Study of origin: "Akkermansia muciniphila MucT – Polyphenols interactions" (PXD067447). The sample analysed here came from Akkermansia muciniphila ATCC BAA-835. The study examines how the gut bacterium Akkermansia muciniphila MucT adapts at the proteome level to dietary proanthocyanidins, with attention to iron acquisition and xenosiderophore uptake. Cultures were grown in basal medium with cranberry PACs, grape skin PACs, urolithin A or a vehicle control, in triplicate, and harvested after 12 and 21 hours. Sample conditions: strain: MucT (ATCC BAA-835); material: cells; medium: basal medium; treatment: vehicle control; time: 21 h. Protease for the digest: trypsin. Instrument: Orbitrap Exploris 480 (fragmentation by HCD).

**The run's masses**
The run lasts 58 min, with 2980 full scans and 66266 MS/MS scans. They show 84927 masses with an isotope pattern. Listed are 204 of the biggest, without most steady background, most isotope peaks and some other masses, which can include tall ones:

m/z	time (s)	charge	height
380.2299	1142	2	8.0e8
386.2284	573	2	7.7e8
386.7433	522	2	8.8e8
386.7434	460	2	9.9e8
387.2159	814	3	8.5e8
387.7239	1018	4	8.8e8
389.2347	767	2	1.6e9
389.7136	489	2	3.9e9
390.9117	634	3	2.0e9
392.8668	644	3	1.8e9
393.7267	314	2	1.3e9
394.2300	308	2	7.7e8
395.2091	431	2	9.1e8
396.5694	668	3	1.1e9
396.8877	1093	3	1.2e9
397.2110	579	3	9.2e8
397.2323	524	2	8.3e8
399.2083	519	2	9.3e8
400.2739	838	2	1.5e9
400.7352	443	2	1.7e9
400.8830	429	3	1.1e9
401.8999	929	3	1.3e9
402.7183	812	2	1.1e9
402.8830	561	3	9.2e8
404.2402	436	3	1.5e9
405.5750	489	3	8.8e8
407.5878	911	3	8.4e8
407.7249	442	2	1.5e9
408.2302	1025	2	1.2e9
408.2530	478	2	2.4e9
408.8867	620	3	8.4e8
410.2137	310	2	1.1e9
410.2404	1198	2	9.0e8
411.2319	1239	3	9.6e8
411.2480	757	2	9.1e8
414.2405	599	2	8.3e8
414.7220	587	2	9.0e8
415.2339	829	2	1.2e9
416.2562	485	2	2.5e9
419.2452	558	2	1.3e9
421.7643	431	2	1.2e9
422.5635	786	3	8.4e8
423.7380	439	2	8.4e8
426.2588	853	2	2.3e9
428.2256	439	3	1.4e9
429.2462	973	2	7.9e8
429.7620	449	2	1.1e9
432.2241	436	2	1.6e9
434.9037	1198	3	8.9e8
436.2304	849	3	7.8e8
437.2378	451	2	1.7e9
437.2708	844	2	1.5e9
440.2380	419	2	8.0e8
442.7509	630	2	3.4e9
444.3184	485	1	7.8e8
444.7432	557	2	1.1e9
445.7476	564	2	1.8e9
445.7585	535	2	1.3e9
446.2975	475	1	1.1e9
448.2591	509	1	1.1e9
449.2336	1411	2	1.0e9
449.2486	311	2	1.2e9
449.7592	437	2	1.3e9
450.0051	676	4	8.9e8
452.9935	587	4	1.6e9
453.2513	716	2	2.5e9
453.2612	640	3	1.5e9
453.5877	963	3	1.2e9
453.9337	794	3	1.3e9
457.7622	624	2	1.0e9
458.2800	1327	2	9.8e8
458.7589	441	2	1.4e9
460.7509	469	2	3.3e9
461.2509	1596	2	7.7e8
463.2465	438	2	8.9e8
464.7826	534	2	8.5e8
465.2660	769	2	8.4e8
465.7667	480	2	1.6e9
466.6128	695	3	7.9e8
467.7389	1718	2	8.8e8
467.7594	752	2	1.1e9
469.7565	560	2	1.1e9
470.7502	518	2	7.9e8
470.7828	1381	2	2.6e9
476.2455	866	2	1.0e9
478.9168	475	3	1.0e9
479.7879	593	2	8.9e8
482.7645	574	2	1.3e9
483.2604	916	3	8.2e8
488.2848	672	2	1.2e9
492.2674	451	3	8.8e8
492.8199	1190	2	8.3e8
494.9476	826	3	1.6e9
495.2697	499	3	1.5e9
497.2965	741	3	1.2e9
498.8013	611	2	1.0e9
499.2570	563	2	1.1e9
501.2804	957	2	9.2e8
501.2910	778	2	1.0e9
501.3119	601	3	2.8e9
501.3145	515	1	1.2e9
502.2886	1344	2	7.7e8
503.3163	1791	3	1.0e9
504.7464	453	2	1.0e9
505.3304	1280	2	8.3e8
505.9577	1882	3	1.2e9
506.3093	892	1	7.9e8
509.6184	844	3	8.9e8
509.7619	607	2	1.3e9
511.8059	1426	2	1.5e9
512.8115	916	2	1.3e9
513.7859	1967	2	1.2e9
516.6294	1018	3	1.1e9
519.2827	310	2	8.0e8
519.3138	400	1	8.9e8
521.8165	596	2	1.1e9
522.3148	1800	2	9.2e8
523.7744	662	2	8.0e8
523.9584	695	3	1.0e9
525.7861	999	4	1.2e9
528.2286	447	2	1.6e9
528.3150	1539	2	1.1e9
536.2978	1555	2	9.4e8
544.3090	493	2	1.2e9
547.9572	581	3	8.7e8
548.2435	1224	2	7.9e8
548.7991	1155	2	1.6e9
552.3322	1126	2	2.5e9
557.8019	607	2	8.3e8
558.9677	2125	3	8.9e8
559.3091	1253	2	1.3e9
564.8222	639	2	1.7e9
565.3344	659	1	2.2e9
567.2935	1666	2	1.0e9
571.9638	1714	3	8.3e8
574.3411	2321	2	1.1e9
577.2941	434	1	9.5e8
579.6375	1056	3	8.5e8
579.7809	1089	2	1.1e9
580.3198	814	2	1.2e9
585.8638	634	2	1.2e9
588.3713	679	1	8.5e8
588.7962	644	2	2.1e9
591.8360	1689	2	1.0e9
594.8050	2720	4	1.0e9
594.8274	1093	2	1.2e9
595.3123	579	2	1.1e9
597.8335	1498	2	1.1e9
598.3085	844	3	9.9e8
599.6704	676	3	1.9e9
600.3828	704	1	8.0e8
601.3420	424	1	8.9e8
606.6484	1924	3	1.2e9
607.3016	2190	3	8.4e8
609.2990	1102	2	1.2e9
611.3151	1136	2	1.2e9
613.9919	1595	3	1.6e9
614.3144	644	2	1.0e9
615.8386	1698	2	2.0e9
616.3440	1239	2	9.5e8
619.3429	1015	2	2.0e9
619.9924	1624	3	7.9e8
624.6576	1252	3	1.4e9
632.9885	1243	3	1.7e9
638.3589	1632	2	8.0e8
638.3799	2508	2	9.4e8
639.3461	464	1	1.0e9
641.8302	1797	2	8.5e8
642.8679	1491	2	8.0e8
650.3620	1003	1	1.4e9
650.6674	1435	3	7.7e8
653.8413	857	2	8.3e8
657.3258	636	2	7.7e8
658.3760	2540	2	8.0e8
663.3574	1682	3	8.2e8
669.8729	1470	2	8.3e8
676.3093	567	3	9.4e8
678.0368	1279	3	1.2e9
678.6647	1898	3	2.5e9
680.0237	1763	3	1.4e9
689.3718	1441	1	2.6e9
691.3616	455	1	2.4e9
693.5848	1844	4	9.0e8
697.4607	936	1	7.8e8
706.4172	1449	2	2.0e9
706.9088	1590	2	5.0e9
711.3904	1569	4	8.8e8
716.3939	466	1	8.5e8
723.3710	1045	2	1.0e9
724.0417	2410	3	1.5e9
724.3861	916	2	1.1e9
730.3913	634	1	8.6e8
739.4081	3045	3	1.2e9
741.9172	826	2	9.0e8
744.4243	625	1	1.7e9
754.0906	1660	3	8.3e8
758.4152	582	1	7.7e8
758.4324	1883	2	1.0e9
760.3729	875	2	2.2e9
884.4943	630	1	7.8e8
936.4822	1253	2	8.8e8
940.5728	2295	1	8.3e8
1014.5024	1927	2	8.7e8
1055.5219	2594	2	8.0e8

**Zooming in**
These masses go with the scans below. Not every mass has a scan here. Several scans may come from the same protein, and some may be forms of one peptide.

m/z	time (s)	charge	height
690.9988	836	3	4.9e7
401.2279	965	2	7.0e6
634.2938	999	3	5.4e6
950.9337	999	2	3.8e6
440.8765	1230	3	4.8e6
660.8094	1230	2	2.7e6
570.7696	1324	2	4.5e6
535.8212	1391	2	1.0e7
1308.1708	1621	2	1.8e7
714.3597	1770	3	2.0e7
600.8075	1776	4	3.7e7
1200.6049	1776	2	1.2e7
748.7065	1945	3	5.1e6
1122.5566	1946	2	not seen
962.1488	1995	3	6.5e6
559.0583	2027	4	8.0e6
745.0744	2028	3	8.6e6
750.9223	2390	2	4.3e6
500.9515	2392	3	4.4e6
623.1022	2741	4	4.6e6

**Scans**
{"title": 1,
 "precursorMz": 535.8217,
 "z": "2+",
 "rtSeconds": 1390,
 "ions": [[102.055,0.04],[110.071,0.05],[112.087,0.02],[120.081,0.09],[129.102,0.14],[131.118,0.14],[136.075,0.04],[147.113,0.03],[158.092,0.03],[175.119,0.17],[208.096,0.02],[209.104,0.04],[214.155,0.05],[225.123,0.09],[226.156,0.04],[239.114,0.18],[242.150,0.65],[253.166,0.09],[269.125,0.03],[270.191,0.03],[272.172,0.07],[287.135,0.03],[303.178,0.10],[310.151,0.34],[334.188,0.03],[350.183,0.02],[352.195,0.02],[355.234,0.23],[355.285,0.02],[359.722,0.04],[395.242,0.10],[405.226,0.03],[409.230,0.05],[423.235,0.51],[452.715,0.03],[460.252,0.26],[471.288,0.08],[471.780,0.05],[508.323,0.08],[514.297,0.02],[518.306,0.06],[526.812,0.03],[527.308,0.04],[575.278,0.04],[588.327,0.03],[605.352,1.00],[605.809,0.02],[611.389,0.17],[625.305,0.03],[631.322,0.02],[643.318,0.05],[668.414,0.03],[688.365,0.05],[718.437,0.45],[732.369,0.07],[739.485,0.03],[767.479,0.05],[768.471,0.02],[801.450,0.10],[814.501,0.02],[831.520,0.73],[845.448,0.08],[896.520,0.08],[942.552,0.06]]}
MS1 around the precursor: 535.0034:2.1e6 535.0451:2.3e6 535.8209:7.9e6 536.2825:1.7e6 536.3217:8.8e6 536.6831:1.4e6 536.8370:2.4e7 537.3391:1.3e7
Ion assignments:
175.119	y1
460.252	y4
575.278	y5
688.365	y6
801.450	y7
270.191	b2
611.389	b5
668.414	b6
767.479	b7
896.520	b8
158.092	y1-NH3
287.135	y2-NH3
253.166	b2-NH3
355.285	a3
739.485	a7
526.812	p-H2O++
527.308	p-NH3++
102.055	immonium E
112.087	immonium R-NH3
Top candidate: LRLLDGVER [confident]
Source protein: Phosphate acyltransferase (plsX, B2UMF9)

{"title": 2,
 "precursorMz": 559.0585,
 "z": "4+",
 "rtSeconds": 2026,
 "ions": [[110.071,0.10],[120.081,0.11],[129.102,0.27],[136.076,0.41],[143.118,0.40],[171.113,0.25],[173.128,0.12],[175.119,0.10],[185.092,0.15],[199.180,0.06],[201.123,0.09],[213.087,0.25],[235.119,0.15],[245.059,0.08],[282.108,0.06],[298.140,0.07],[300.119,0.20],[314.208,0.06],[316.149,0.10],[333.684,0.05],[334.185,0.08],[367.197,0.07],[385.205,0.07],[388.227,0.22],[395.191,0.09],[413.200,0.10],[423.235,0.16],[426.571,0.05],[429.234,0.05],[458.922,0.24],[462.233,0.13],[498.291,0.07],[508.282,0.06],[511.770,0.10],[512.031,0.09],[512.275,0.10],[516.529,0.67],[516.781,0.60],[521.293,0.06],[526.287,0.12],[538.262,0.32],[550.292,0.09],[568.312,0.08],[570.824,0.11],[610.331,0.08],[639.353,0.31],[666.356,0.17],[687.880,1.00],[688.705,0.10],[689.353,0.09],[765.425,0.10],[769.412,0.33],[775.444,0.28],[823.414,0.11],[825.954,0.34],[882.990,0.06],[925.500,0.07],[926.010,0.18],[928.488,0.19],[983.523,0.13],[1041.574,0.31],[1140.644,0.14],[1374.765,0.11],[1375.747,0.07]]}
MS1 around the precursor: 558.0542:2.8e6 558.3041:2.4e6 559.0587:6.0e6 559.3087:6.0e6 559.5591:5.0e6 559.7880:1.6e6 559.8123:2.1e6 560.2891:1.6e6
Ion assignments:
175.119	y1
423.235	y3
538.262	y4
666.356	y5
333.684	y5++
765.425	y6
928.488	y7
1041.574	y8
521.293	y8++
1140.644	y9
570.824	y9++
639.353	y10++
426.571	y10+++
1374.765	y11
687.880	y11++
458.922	y11+++
769.412	y12++
825.954	y13++
926.010	y15++
983.523	y16++
516.529	y17++++
171.113	b2
143.118	a2
173.128	int SI-CO
185.092	int PD-CO
201.123	int SI
213.087	int PD
235.119	int PH
282.108	int PDS-H2O
298.140	int DSI-H2O
300.119	int PDS
314.208	int SIL
316.149	int DSI
334.185	int PHV
413.200	int PDSI
429.234	int DSIL
526.287	int PDSIL
610.331	int PHVLY
689.353	int PDSILY
110.071	immonium H
120.081	immonium F
136.076	immonium Y
516.781	y17++++ isotope
Top candidate: VAPDSILYPHVLYVKDTFR [confident]
Source protein: GCN5-related N-acetyltransferase (Amuc_0373, B2UNA0)

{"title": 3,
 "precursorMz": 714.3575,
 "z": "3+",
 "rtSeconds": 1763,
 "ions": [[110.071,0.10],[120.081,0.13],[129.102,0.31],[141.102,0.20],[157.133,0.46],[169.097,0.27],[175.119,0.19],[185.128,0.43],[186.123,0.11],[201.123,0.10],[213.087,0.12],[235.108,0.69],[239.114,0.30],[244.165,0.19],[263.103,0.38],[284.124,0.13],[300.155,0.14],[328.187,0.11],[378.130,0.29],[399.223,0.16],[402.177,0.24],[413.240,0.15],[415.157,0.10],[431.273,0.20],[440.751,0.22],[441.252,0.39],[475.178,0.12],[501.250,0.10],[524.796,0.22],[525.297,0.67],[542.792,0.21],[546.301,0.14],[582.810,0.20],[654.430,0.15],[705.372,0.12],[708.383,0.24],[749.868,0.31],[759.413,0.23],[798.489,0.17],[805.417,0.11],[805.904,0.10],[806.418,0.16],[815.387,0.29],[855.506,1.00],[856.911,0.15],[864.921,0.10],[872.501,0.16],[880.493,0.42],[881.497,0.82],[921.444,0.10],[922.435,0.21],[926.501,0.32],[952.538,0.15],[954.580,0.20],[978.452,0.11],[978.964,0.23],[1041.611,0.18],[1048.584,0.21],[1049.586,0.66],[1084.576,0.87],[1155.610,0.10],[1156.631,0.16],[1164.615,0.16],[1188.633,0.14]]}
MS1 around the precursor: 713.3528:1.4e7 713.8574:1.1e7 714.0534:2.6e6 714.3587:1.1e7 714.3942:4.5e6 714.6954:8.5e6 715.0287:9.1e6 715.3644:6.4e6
Ion assignments:
175.119	y1
431.273	y4
546.301	y5
759.413	y7
872.501	y8
1084.576	y10
542.792	y10++
1155.610	y11
749.868	y15++
815.387	y16++
864.921	y17++
922.435	y18++
185.128	b2
413.240	b4
157.133	a2
284.124	int APD
300.155	int ALD
328.187	int LDV
399.223	int ALDV
Top candidate: IALDVMGGDNAPDINVDGAKR [probable]
Source protein: Phosphate acyltransferase (plsX, B2UMF9)
Likely also present: LSADSVGGSPLLGVR, charge 2, m/z 714.40; its peaks: b2 201.123, y6 654.430, y8 798.489, y9 855.506, y10 954.580, y11 1041.611, y12 1156.631

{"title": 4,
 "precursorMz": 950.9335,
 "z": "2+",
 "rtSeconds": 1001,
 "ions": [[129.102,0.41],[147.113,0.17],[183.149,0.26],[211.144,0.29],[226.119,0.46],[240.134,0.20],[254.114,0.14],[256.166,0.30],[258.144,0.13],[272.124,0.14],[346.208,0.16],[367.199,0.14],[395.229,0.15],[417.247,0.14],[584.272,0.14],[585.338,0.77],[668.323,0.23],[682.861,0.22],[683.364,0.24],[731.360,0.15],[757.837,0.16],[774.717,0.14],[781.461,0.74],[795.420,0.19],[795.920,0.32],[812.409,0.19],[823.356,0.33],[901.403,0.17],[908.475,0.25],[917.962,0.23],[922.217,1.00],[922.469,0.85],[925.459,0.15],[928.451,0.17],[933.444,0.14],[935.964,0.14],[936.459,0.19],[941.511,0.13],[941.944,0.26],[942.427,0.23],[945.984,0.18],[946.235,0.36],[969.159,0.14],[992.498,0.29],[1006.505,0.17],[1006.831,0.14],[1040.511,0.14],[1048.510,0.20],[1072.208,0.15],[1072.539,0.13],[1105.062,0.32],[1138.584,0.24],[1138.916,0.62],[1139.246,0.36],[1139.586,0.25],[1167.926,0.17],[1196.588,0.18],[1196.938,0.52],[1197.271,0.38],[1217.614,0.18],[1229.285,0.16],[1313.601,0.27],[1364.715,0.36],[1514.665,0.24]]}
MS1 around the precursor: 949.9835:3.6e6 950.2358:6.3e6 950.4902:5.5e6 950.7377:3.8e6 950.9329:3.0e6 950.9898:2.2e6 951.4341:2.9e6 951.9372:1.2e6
Ion assignments:
147.113	y1
395.229	y3
668.323	y6
925.459	y8
1313.601	y12
1514.665	y14
757.837	y14++
823.356	y15++
901.403	y17++
256.166	b3
129.102	a2
941.944	p-H2O++
942.427	p-NH3++
Top candidate: VGVMSNGSEDEKGTDFTK [probable]
Source protein: Phosphate acyltransferase (plsX, B2UMF9)
Likely also present: LPSSPEKDRLPETSGMEKPQPQPEDNKPVPAAAQK, charge 4, m/z 949.99; its peaks: b2 211.144, y3 346.208, y4 417.247, y6 585.338, y8 781.461, y13 1364.715

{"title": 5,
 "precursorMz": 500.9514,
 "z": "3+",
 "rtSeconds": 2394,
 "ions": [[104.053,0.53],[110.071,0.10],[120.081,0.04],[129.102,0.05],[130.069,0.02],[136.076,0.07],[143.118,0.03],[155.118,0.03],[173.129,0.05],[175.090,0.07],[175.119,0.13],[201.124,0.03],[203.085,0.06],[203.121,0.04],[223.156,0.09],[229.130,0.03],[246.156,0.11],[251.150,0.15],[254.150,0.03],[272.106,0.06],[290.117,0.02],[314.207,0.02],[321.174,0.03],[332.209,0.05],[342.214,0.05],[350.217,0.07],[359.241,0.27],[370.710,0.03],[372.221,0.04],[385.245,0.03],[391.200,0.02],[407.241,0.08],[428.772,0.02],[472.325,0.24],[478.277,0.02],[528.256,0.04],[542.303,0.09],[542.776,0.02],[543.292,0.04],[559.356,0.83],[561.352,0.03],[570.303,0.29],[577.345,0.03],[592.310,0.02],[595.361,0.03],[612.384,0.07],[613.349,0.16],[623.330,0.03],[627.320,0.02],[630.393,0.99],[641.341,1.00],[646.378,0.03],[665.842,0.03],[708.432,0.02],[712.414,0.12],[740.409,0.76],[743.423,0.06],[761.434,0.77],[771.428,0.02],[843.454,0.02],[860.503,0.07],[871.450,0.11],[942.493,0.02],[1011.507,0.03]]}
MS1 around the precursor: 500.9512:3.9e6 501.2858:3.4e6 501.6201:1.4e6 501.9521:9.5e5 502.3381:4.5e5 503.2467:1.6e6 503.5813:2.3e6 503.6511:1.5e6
Ion assignments:
175.119	y1
246.156	y2
359.241	y3
472.325	y4
559.356	y5
630.393	y6
761.434	y7
860.503	y8
251.150	b2
350.217	b3
407.241	b4
570.303	b5
641.341	b6
321.174	b6++
740.409	b7
370.710	b7++
871.450	b8
942.493	b9
229.130	y2-NH3
342.214	y3-NH3
612.384	y6-H2O
743.423	y7-H2O
332.209	b3-H2O
623.330	b6-H2O
1011.507	b10-H2O
223.156	a2
613.349	a6
712.414	a7
843.454	a8
173.129	int SI-CO
175.090	int MA-CO
201.124	int SI
203.085	int MA
272.106	int MAS-H2O
290.117	int MAS
314.207	int SIL
385.245	int ASIL
391.200	int VGYA
104.053	immonium M
110.071	immonium H
136.076	immonium Y
Top candidate: HLVGYAVMASILAR [confident]
Source protein: Phosphate acyltransferase (plsX, B2UMF9)

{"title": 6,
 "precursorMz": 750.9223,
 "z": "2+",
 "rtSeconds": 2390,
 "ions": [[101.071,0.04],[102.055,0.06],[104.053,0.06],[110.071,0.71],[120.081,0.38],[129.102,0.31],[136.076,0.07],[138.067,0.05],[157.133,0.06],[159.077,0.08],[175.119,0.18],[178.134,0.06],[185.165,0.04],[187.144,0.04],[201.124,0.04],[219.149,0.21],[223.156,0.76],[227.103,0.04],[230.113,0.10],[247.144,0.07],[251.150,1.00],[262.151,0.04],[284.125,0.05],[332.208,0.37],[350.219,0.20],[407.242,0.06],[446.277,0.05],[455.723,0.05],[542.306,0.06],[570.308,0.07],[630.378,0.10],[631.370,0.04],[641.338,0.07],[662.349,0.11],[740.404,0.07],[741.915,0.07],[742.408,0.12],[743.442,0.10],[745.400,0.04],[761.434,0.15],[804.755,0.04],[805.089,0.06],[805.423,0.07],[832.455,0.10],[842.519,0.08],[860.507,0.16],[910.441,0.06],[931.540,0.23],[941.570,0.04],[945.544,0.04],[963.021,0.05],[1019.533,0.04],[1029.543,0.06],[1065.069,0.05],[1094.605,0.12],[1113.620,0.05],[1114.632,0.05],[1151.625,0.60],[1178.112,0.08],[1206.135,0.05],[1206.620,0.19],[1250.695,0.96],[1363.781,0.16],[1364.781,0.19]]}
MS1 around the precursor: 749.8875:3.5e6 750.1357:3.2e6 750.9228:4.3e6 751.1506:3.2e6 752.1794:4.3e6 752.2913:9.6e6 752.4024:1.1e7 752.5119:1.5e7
The same neutral mass as scan 5, in a different charge state and at about the same time. Shared peaks include scan 5's b3, b4, b5, b6, b7, y1, y7 and y8.
Ion assignments:
175.119	y1
761.434	y7
860.507	y8
931.540	y9
1094.605	y10
1151.625	y11
1250.695	y12
1363.781	y13
251.150	b2
350.219	b3
407.242	b4
570.308	b5
641.338	b6
740.404	b7
332.208	b3-H2O
223.156	a2
542.306	a5
741.915	p-H2O++
742.408	p-NH3++
159.077	int AS
201.124	int SI
104.053	immonium M
110.071	immonium H
136.076	immonium Y
1364.781	y13 isotope
Top candidate: HLVGYAVMASILAR [confident]
Source protein: Phosphate acyltransferase (plsX, B2UMF9)

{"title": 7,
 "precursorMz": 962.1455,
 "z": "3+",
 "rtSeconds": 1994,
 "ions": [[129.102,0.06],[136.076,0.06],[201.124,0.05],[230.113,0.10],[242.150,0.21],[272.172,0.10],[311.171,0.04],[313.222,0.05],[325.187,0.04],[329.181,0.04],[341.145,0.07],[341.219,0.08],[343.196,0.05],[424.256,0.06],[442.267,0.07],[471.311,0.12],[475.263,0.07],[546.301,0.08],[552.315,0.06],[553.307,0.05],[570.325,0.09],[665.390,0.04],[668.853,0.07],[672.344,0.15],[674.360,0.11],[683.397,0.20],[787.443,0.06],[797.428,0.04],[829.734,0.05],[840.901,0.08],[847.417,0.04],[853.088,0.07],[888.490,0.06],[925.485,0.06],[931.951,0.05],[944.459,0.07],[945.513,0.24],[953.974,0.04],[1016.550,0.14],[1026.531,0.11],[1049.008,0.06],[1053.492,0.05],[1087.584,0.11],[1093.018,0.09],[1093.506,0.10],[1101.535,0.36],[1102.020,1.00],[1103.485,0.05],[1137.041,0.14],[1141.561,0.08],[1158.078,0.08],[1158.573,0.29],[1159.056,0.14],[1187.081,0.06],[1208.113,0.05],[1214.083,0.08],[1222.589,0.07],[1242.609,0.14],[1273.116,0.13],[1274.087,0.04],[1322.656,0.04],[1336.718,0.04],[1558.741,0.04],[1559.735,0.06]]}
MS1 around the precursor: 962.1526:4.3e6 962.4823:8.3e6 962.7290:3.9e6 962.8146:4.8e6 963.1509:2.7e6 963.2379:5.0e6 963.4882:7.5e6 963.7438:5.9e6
Ion assignments:
272.172	y2
797.428	y7
925.485	y9
1026.531	y10
1141.561	y11
1242.609	y12
1558.741	y15
242.150	b3
341.219	b4
442.267	b5
570.325	b6
424.256	b5-H2O
552.315	b6-H2O
313.222	a4
230.113	int TGA
311.171	int VTQ-H2O
325.187	int LPN
329.181	int VTQ
341.145	int PNE
343.196	int TQL
1559.735	y15 isotope
Top candidate: AGIVTQLPNEFGVCNVTDTGANPDAKPR [probable]
Source protein: Phosphate acyltransferase (plsX, B2UMF9)

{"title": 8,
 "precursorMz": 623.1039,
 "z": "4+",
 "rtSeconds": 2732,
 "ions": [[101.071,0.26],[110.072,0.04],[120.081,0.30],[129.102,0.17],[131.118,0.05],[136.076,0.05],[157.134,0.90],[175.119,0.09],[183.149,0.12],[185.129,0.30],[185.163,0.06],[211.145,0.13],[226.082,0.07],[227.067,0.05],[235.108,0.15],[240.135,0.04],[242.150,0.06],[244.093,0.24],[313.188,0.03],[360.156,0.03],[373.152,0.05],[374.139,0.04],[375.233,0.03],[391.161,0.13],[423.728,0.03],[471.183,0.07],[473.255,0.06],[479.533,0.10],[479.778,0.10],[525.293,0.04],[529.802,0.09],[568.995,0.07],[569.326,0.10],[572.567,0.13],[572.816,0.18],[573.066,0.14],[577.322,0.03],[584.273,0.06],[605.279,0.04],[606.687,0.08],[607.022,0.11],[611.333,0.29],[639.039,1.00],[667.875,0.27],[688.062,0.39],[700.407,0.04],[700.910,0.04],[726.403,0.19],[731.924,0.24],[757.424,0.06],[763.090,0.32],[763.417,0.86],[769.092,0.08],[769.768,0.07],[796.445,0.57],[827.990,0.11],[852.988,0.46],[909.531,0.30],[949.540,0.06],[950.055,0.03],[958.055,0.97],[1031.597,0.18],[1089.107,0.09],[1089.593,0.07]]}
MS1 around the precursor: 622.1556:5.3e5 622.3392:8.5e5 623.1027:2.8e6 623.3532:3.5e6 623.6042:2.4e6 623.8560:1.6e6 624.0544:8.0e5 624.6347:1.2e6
Ion assignments:
175.119	y1
375.233	y3
423.728	y7++
473.255	y8++
529.802	y9++
611.333	y10++
667.875	y11++
731.924	y12++
796.445	y13++
852.988	y14++
568.995	y14+++
909.531	y15++
606.687	y15+++
958.055	y16++
639.039	y16+++
1031.597	y17++
688.062	y17+++
1089.107	y18++
726.403	y18+++
769.092	y19+++
185.129	b2
313.188	b3
949.540	y16-NH3++
157.134	a2
183.149	int PL-CO
211.145	int PL
242.150	int LQ
244.093	int QD
360.156	int DFP
391.161	int QDF
101.071	immonium Q
120.081	immonium F
136.076	immonium Y
569.326	y14+++ isotope
607.022	y15+++ isotope
Top candidate: ALQDFPLIEKIYLVGREETVR [confident]
Source protein: Phosphate acyltransferase (plsX, B2UMF9)

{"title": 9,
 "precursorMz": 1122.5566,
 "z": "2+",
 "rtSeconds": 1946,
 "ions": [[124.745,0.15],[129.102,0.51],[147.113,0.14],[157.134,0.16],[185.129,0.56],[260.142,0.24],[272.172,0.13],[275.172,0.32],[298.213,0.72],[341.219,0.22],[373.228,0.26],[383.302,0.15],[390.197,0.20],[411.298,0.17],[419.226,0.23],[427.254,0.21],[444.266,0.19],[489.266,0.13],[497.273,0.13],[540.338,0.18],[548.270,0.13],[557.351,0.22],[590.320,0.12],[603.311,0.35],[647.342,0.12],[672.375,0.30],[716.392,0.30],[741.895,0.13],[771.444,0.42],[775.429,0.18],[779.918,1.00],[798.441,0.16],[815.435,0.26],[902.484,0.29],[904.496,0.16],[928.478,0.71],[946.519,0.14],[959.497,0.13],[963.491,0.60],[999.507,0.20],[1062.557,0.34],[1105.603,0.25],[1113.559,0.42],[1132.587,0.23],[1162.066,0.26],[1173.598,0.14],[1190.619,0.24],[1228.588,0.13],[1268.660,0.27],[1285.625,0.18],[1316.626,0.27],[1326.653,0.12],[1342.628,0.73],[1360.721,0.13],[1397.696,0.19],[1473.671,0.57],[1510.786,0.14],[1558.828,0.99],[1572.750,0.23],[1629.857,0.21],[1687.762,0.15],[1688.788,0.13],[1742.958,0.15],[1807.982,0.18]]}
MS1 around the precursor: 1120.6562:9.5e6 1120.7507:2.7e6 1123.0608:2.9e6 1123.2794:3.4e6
Ion assignments:
147.113	y1
275.172	y3
390.197	y4
489.266	y5
603.311	y6
716.392	y7
928.478	y9
999.507	y10
1113.559	y11
1228.588	y12
1285.625	y13
1342.628	y14
1473.671	y15
1572.750	y16
1687.762	y17
260.142	b2
373.228	b3
444.266	b4
557.351	b5
672.375	b6
771.444	b7
902.484	b8
959.497	b9
1316.626	b13
129.102	y1-H2O
548.270	y11-H2O++
Top candidate: MKIALDVMGGDNAPDINVDGAK [confident]
Source protein: Phosphate acyltransferase (plsX, B2UMF9)
Likely also present: IALIEYKDGEKSYILAPTGLQVGMKVESGQK, charge 3, m/z 1122.61; its peaks: b2 185.129, b3 298.213, b4 411.298, y4 419.226, b5 540.338, y6 647.342, y7 775.429, y9 963.491, y10 1062.557, b10 1132.587, y11 1190.619, y13 1360.721, b13 1510.786, y15 1558.828, y16 1629.857, y17 1742.958, b16 1807.982

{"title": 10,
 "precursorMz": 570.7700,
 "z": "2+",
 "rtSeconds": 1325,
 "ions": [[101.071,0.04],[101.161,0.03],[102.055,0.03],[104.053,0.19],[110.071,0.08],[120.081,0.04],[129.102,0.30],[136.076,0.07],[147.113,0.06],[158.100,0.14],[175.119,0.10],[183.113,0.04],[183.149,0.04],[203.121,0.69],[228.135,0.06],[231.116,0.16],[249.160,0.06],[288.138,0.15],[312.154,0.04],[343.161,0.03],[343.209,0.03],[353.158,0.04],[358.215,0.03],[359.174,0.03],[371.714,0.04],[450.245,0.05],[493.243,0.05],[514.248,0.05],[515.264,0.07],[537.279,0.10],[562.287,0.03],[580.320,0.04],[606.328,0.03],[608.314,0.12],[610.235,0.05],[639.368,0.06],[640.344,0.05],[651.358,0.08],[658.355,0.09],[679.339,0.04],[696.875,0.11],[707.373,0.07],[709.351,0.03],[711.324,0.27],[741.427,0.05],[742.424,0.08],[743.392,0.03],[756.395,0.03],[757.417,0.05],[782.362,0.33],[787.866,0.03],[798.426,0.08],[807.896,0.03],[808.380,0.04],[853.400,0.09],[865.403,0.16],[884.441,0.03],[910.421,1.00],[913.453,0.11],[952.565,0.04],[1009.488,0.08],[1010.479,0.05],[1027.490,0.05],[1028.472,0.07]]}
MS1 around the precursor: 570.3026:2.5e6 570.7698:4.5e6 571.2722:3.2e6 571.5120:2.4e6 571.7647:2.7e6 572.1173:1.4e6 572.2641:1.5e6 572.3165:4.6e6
Ion assignments:
175.119	y1
450.245	y4
537.279	y5
608.314	y6
711.324	y7
782.362	y8
853.400	y9
910.421	y10
1009.488	y11
231.116	b2
288.138	b3
359.174	b4
203.121	a2
228.135	int VGA
104.053	immonium M
120.081	immonium F
Top candidate: MVGAACASGAFR [confident]
Source protein: Phosphate acyltransferase (plsX, B2UMF9)
Likely also present: SLRAETVSSATLTNMK, charge 3, m/z 570.30; its peaks: y1 147.113, y4 493.243, y5 606.328, b6 658.355, y6 707.373, b7 757.417

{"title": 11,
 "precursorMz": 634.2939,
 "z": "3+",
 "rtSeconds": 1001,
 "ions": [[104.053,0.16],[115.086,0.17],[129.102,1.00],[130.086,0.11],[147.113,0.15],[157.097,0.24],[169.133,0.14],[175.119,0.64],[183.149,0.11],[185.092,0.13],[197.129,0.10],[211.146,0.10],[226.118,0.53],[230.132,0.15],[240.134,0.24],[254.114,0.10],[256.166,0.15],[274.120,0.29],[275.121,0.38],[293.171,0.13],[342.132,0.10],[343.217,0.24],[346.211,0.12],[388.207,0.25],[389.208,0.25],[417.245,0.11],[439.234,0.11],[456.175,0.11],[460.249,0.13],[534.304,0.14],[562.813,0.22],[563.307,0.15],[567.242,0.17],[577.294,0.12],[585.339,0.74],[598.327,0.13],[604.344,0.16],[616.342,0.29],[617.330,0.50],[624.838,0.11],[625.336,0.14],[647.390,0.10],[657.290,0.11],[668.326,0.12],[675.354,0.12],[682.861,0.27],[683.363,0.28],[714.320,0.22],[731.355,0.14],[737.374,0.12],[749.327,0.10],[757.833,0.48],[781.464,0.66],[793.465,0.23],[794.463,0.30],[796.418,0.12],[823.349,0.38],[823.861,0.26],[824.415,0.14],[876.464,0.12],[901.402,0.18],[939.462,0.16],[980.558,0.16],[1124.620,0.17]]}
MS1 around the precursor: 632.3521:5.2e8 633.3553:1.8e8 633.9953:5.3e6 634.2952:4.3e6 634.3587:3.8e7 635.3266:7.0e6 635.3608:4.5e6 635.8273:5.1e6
The same neutral mass as scan 4, at another charge and at about the same time. The peaks in common include that scan's b3, y1, y6, y14++, y15++ and y17++.
Ion assignments:
147.113	y1
668.326	y6
796.418	y7
657.290	y12++
714.320	y13++
757.833	y14++
823.349	y15++
901.402	y17++
157.097	b2
256.166	b3
130.086	y1-NH3
749.327	y14-NH3++
129.102	a2
104.053	immonium M
Top candidate: VGVMSNGSEDEKGTDFTK [confident]
Source protein: Phosphate acyltransferase (plsX, B2UMF9)

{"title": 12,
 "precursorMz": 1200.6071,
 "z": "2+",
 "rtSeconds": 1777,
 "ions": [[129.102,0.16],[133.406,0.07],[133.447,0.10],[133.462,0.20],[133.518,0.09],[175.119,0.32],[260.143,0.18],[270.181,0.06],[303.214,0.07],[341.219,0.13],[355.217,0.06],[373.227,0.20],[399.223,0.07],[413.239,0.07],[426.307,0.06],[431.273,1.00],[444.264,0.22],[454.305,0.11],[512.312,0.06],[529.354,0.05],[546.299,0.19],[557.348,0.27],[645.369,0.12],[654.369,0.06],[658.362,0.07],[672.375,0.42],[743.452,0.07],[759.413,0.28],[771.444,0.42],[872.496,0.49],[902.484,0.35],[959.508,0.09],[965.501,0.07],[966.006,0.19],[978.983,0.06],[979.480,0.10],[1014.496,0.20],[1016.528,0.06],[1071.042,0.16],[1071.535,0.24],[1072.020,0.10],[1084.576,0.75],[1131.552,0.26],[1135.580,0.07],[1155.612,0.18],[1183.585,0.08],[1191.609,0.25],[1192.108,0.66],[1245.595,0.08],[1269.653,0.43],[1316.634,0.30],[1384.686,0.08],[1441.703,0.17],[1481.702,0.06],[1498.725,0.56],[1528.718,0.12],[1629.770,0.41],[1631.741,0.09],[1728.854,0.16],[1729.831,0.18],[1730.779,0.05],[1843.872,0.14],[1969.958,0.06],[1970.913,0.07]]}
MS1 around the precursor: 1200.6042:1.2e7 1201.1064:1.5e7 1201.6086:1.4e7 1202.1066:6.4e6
Compared with scan 9, this peptide measures about 156.10 Da heavier. Recurring here: that scan's b3, b4, b5, b6, b7, b8, b9 and b13. Shifted by that mass: scan 9's y1 to 303.214 (y2 here), y3 to 431.273 (y4 here), y4 to 546.299 (y5 here), y5 to 645.369 (y6 here), y6 to 759.413 (y7 here).
Ion assignments:
175.119	y1
303.214	y2
431.273	y4
546.299	y5
645.369	y6
759.413	y7
872.496	y8
1084.576	y10
1155.612	y11
1269.653	y12
1384.686	y13
1441.703	y14
1498.725	y15
1629.770	y16
1843.872	y18
978.983	y19++
1014.496	y20++
1071.042	y21++
260.143	b2
373.227	b3
444.264	b4
557.348	b5
672.375	b6
771.444	b7
902.484	b8
959.508	b9
1016.528	b10
1131.552	b11
1245.595	b12
1316.634	b13
1528.718	b15
1481.702	y15-NH3
355.217	b3-H2O
654.369	b6-H2O
529.354	a5
743.452	a7
1191.609	p-H2O++
399.223	int ALDV
413.239	int IALD
426.307	int KIAL
979.480	y19++ isotope
1071.535	y21++ isotope
1192.108	p-H2O++ isotope
Top candidate: MKIALDVMGGDNAPDINVDGAKR [confident]
Source protein: Phosphate acyltransferase (plsX, B2UMF9)

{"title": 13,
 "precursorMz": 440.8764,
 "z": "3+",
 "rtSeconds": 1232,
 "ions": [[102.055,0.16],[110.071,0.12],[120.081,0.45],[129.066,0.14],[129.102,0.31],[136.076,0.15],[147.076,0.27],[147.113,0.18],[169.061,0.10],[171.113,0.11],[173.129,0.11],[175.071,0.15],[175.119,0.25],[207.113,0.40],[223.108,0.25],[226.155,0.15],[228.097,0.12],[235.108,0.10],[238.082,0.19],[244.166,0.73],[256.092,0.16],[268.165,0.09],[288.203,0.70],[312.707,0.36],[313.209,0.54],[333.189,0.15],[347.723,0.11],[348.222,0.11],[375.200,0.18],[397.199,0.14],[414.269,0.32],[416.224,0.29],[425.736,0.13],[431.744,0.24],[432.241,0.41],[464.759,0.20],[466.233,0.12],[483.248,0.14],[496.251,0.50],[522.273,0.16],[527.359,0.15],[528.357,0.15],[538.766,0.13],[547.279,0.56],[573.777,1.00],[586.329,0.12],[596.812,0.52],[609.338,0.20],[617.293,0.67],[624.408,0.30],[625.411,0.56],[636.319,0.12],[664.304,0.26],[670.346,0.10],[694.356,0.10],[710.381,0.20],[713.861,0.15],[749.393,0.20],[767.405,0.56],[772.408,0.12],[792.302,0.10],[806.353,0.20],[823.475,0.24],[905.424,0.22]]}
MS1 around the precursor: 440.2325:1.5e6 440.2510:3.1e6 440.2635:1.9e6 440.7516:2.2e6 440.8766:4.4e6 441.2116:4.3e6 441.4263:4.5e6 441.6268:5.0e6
Ion assignments:
175.119	y1
416.224	y4
586.329	y6
772.408	y7
464.759	y8++
522.273	y9++
573.777	y10++
617.293	y11++
175.071	b2
792.302	b7
147.076	a2
Top candidate: SSCDRWGLSGPR [confident]
Source protein: Phosphate acyltransferase (plsX, B2UMF9)

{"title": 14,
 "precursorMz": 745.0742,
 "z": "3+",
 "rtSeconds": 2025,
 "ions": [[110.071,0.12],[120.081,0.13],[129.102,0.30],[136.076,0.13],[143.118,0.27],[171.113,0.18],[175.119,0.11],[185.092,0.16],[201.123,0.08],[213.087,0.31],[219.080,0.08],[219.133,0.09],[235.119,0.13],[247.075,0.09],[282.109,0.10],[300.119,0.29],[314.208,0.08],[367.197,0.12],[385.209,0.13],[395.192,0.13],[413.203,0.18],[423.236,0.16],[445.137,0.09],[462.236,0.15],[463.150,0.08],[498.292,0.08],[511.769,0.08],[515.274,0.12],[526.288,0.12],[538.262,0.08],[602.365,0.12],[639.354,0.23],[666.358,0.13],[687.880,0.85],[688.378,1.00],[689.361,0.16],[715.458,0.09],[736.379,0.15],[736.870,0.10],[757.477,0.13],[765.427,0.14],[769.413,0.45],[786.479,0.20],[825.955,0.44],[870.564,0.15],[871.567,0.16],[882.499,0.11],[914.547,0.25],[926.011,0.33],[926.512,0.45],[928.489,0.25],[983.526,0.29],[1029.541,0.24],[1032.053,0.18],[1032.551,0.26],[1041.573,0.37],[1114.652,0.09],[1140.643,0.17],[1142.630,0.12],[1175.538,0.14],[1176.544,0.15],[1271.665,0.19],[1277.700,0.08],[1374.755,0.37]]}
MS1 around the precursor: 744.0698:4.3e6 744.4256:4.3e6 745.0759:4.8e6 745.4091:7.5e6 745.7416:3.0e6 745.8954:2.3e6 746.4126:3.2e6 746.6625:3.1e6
The same neutral mass as scan 2, at another charge and at about the same time. The peaks in common include scan 2's y9, y10++, y11, y11++, y12++, y13++, y15++ and y16++.
Ion assignments:
175.119	y1
423.236	y3
538.262	y4
666.358	y5
765.427	y6
928.489	y7
1041.573	y8
1140.643	y9
1277.700	y10
639.354	y10++
1374.755	y11
687.880	y11++
769.413	y12++
825.955	y13++
882.499	y14++
926.011	y15++
983.526	y16++
1032.053	y17++
171.113	b2
143.118	a2
185.092	int PD-CO
201.123	int SI
213.087	int PD
235.119	int PH
282.109	int PDS-H2O
300.119	int PDS
314.208	int SIL
413.203	int PDSI
526.288	int PDSIL
110.071	immonium H
120.081	immonium F
136.076	immonium Y
688.378	y11++ isotope
926.512	y15++ isotope
1032.551	y17++ isotope
Top candidate: VAPDSILYPHVLYVKDTFR [confident]
Source protein: GCN5-related N-acetyltransferase (Amuc_0373, B2UNA0)

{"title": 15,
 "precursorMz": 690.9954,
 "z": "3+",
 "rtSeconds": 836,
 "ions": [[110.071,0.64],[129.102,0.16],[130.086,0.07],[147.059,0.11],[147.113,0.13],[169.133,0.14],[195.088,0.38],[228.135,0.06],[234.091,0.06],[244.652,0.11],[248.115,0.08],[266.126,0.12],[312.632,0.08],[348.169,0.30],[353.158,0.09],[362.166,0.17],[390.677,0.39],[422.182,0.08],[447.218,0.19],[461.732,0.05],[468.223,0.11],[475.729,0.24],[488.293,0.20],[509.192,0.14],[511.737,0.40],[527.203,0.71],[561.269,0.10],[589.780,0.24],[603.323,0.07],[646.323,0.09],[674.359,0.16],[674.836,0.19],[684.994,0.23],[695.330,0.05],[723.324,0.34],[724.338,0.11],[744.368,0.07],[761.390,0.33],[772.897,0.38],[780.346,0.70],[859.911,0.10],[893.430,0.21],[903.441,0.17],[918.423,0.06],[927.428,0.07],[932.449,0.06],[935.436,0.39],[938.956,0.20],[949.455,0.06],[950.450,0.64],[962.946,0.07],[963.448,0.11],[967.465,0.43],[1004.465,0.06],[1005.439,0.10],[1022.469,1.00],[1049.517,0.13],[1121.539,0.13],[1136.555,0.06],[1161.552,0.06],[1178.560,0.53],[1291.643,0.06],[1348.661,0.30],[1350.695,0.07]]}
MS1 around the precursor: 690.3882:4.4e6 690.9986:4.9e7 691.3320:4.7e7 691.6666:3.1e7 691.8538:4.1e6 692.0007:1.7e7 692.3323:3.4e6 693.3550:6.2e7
Ion assignments: -
Top candidate: no peptide assigned

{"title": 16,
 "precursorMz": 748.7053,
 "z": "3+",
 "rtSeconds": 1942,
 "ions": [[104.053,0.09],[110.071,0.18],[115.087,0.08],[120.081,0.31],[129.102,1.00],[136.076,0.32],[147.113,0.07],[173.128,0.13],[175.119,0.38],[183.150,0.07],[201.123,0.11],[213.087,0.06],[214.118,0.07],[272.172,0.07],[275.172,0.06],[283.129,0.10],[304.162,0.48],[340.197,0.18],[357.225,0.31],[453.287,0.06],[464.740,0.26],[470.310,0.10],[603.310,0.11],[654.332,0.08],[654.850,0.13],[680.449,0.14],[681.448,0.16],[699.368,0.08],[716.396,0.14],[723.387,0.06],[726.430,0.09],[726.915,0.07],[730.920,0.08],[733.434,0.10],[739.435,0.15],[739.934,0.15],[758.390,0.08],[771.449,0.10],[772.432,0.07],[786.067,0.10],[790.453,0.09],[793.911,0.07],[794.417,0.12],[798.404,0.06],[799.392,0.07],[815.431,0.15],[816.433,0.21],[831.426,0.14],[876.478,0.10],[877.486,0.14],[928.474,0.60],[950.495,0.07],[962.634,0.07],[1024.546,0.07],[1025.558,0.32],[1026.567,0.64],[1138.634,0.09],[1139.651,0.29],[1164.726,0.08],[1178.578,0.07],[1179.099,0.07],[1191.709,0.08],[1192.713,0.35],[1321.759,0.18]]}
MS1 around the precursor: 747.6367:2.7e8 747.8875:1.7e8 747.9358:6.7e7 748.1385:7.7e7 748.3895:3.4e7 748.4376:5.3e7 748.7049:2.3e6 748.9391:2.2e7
The same neutral mass as scan 9, in a different charge state and at about the same time. The peaks in common include that scan's b7, y1, y3, y6, y7 and y9.
Ion assignments:
147.113	y1
275.172	y3
603.310	y6
716.396	y7
831.426	y8
928.474	y9
464.740	y9++
771.449	b7
129.102	y1-H2O
201.123	y2-NH3
699.368	y7-NH3
104.053	immonium M
Top candidate: MKIALDVMGGDNAPDINVDGAK [probable]
Source protein: Phosphate acyltransferase (plsX, B2UMF9)
Likely also present: SIRLPIPALTEER, charge 2, m/z 747.94; its peaks: y1 175.119, y2 304.162, b3 357.225, b4 470.310, b6 680.449, y7 815.431, y9 1025.558, b11 1191.709

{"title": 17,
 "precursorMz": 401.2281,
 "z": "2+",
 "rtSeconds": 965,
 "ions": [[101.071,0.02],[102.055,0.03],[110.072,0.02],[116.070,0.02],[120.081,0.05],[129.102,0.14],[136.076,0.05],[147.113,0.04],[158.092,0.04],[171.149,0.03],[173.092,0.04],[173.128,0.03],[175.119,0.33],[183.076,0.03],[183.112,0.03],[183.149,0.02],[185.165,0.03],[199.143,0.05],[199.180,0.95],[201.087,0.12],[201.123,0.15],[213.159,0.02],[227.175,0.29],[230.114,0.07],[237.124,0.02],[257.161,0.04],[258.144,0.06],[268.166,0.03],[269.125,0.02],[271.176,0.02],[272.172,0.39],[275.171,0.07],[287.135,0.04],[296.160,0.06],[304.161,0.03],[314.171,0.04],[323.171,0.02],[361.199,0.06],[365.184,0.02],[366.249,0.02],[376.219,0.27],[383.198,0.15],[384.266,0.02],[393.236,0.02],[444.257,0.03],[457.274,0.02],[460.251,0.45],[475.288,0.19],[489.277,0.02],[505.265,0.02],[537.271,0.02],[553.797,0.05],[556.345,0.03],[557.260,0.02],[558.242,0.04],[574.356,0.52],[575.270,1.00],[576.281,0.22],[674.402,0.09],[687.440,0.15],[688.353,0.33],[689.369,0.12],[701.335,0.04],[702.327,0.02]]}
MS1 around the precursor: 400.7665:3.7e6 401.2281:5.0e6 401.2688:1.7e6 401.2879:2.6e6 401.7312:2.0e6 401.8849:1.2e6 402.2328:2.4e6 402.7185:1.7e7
Ion assignments:
175.119	y1
304.161	y2
460.251	y4
227.175	b2
158.092	y1-NH3
287.135	y2-NH3
199.180	a2
102.055	immonium E
Top candidate: LLDGVER [probable]
Source protein: Phosphate acyltransferase (plsX, B2UMF9)
Likely also present: LLVVTQK, charge 2, m/z 400.77; its peaks: y1 147.113, y2 275.171, y3 376.219, y4 475.288, y5 574.356, y6 687.440

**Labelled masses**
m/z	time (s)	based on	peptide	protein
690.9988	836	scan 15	not assigned	-
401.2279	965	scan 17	LLDGVER	plsX
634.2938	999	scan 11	VGVMSNGSEDEKGTDFTK	plsX
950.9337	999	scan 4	VGVMSNGSEDEKGTDFTK	plsX
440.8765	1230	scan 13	SSCDRWGLSGPR	plsX
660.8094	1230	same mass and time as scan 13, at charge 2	SSCDRWGLSGPR	plsX
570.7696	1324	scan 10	MVGAACASGAFR	plsX
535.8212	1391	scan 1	LRLLDGVER	plsX
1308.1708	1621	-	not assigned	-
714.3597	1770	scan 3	IALDVMGGDNAPDINVDGAKR	plsX
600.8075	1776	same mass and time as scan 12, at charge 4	MKIALDVMGGDNAPDINVDGAKR	plsX
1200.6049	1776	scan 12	MKIALDVMGGDNAPDINVDGAKR	plsX
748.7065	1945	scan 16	MKIALDVMGGDNAPDINVDGAK	plsX
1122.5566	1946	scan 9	MKIALDVMGGDNAPDINVDGAK	plsX
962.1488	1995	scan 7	AGIVTQLPNEFGVCNVTDTGANPDAKPR	plsX
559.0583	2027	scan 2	VAPDSILYPHVLYVKDTFR	GCN5-related N-acetyltransferase (B2UNA0)
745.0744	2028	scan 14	VAPDSILYPHVLYVKDTFR	GCN5-related N-acetyltransferase (B2UNA0)
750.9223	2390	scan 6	HLVGYAVMASILAR	plsX
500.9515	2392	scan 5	HLVGYAVMASILAR	plsX
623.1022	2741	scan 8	ALQDFPLIEKIYLVGREETVR	plsX

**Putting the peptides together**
- Scans 1, 3, 4, 5, 6, 7, 8, 9, 10, 11, 12, 13, 16 and 17: 11 peptides of Phosphate acyltransferase (plsX, B2UMF9). These scans cover residues 1-56, 116-166, 176-193 and 265-276 of its 349 residues.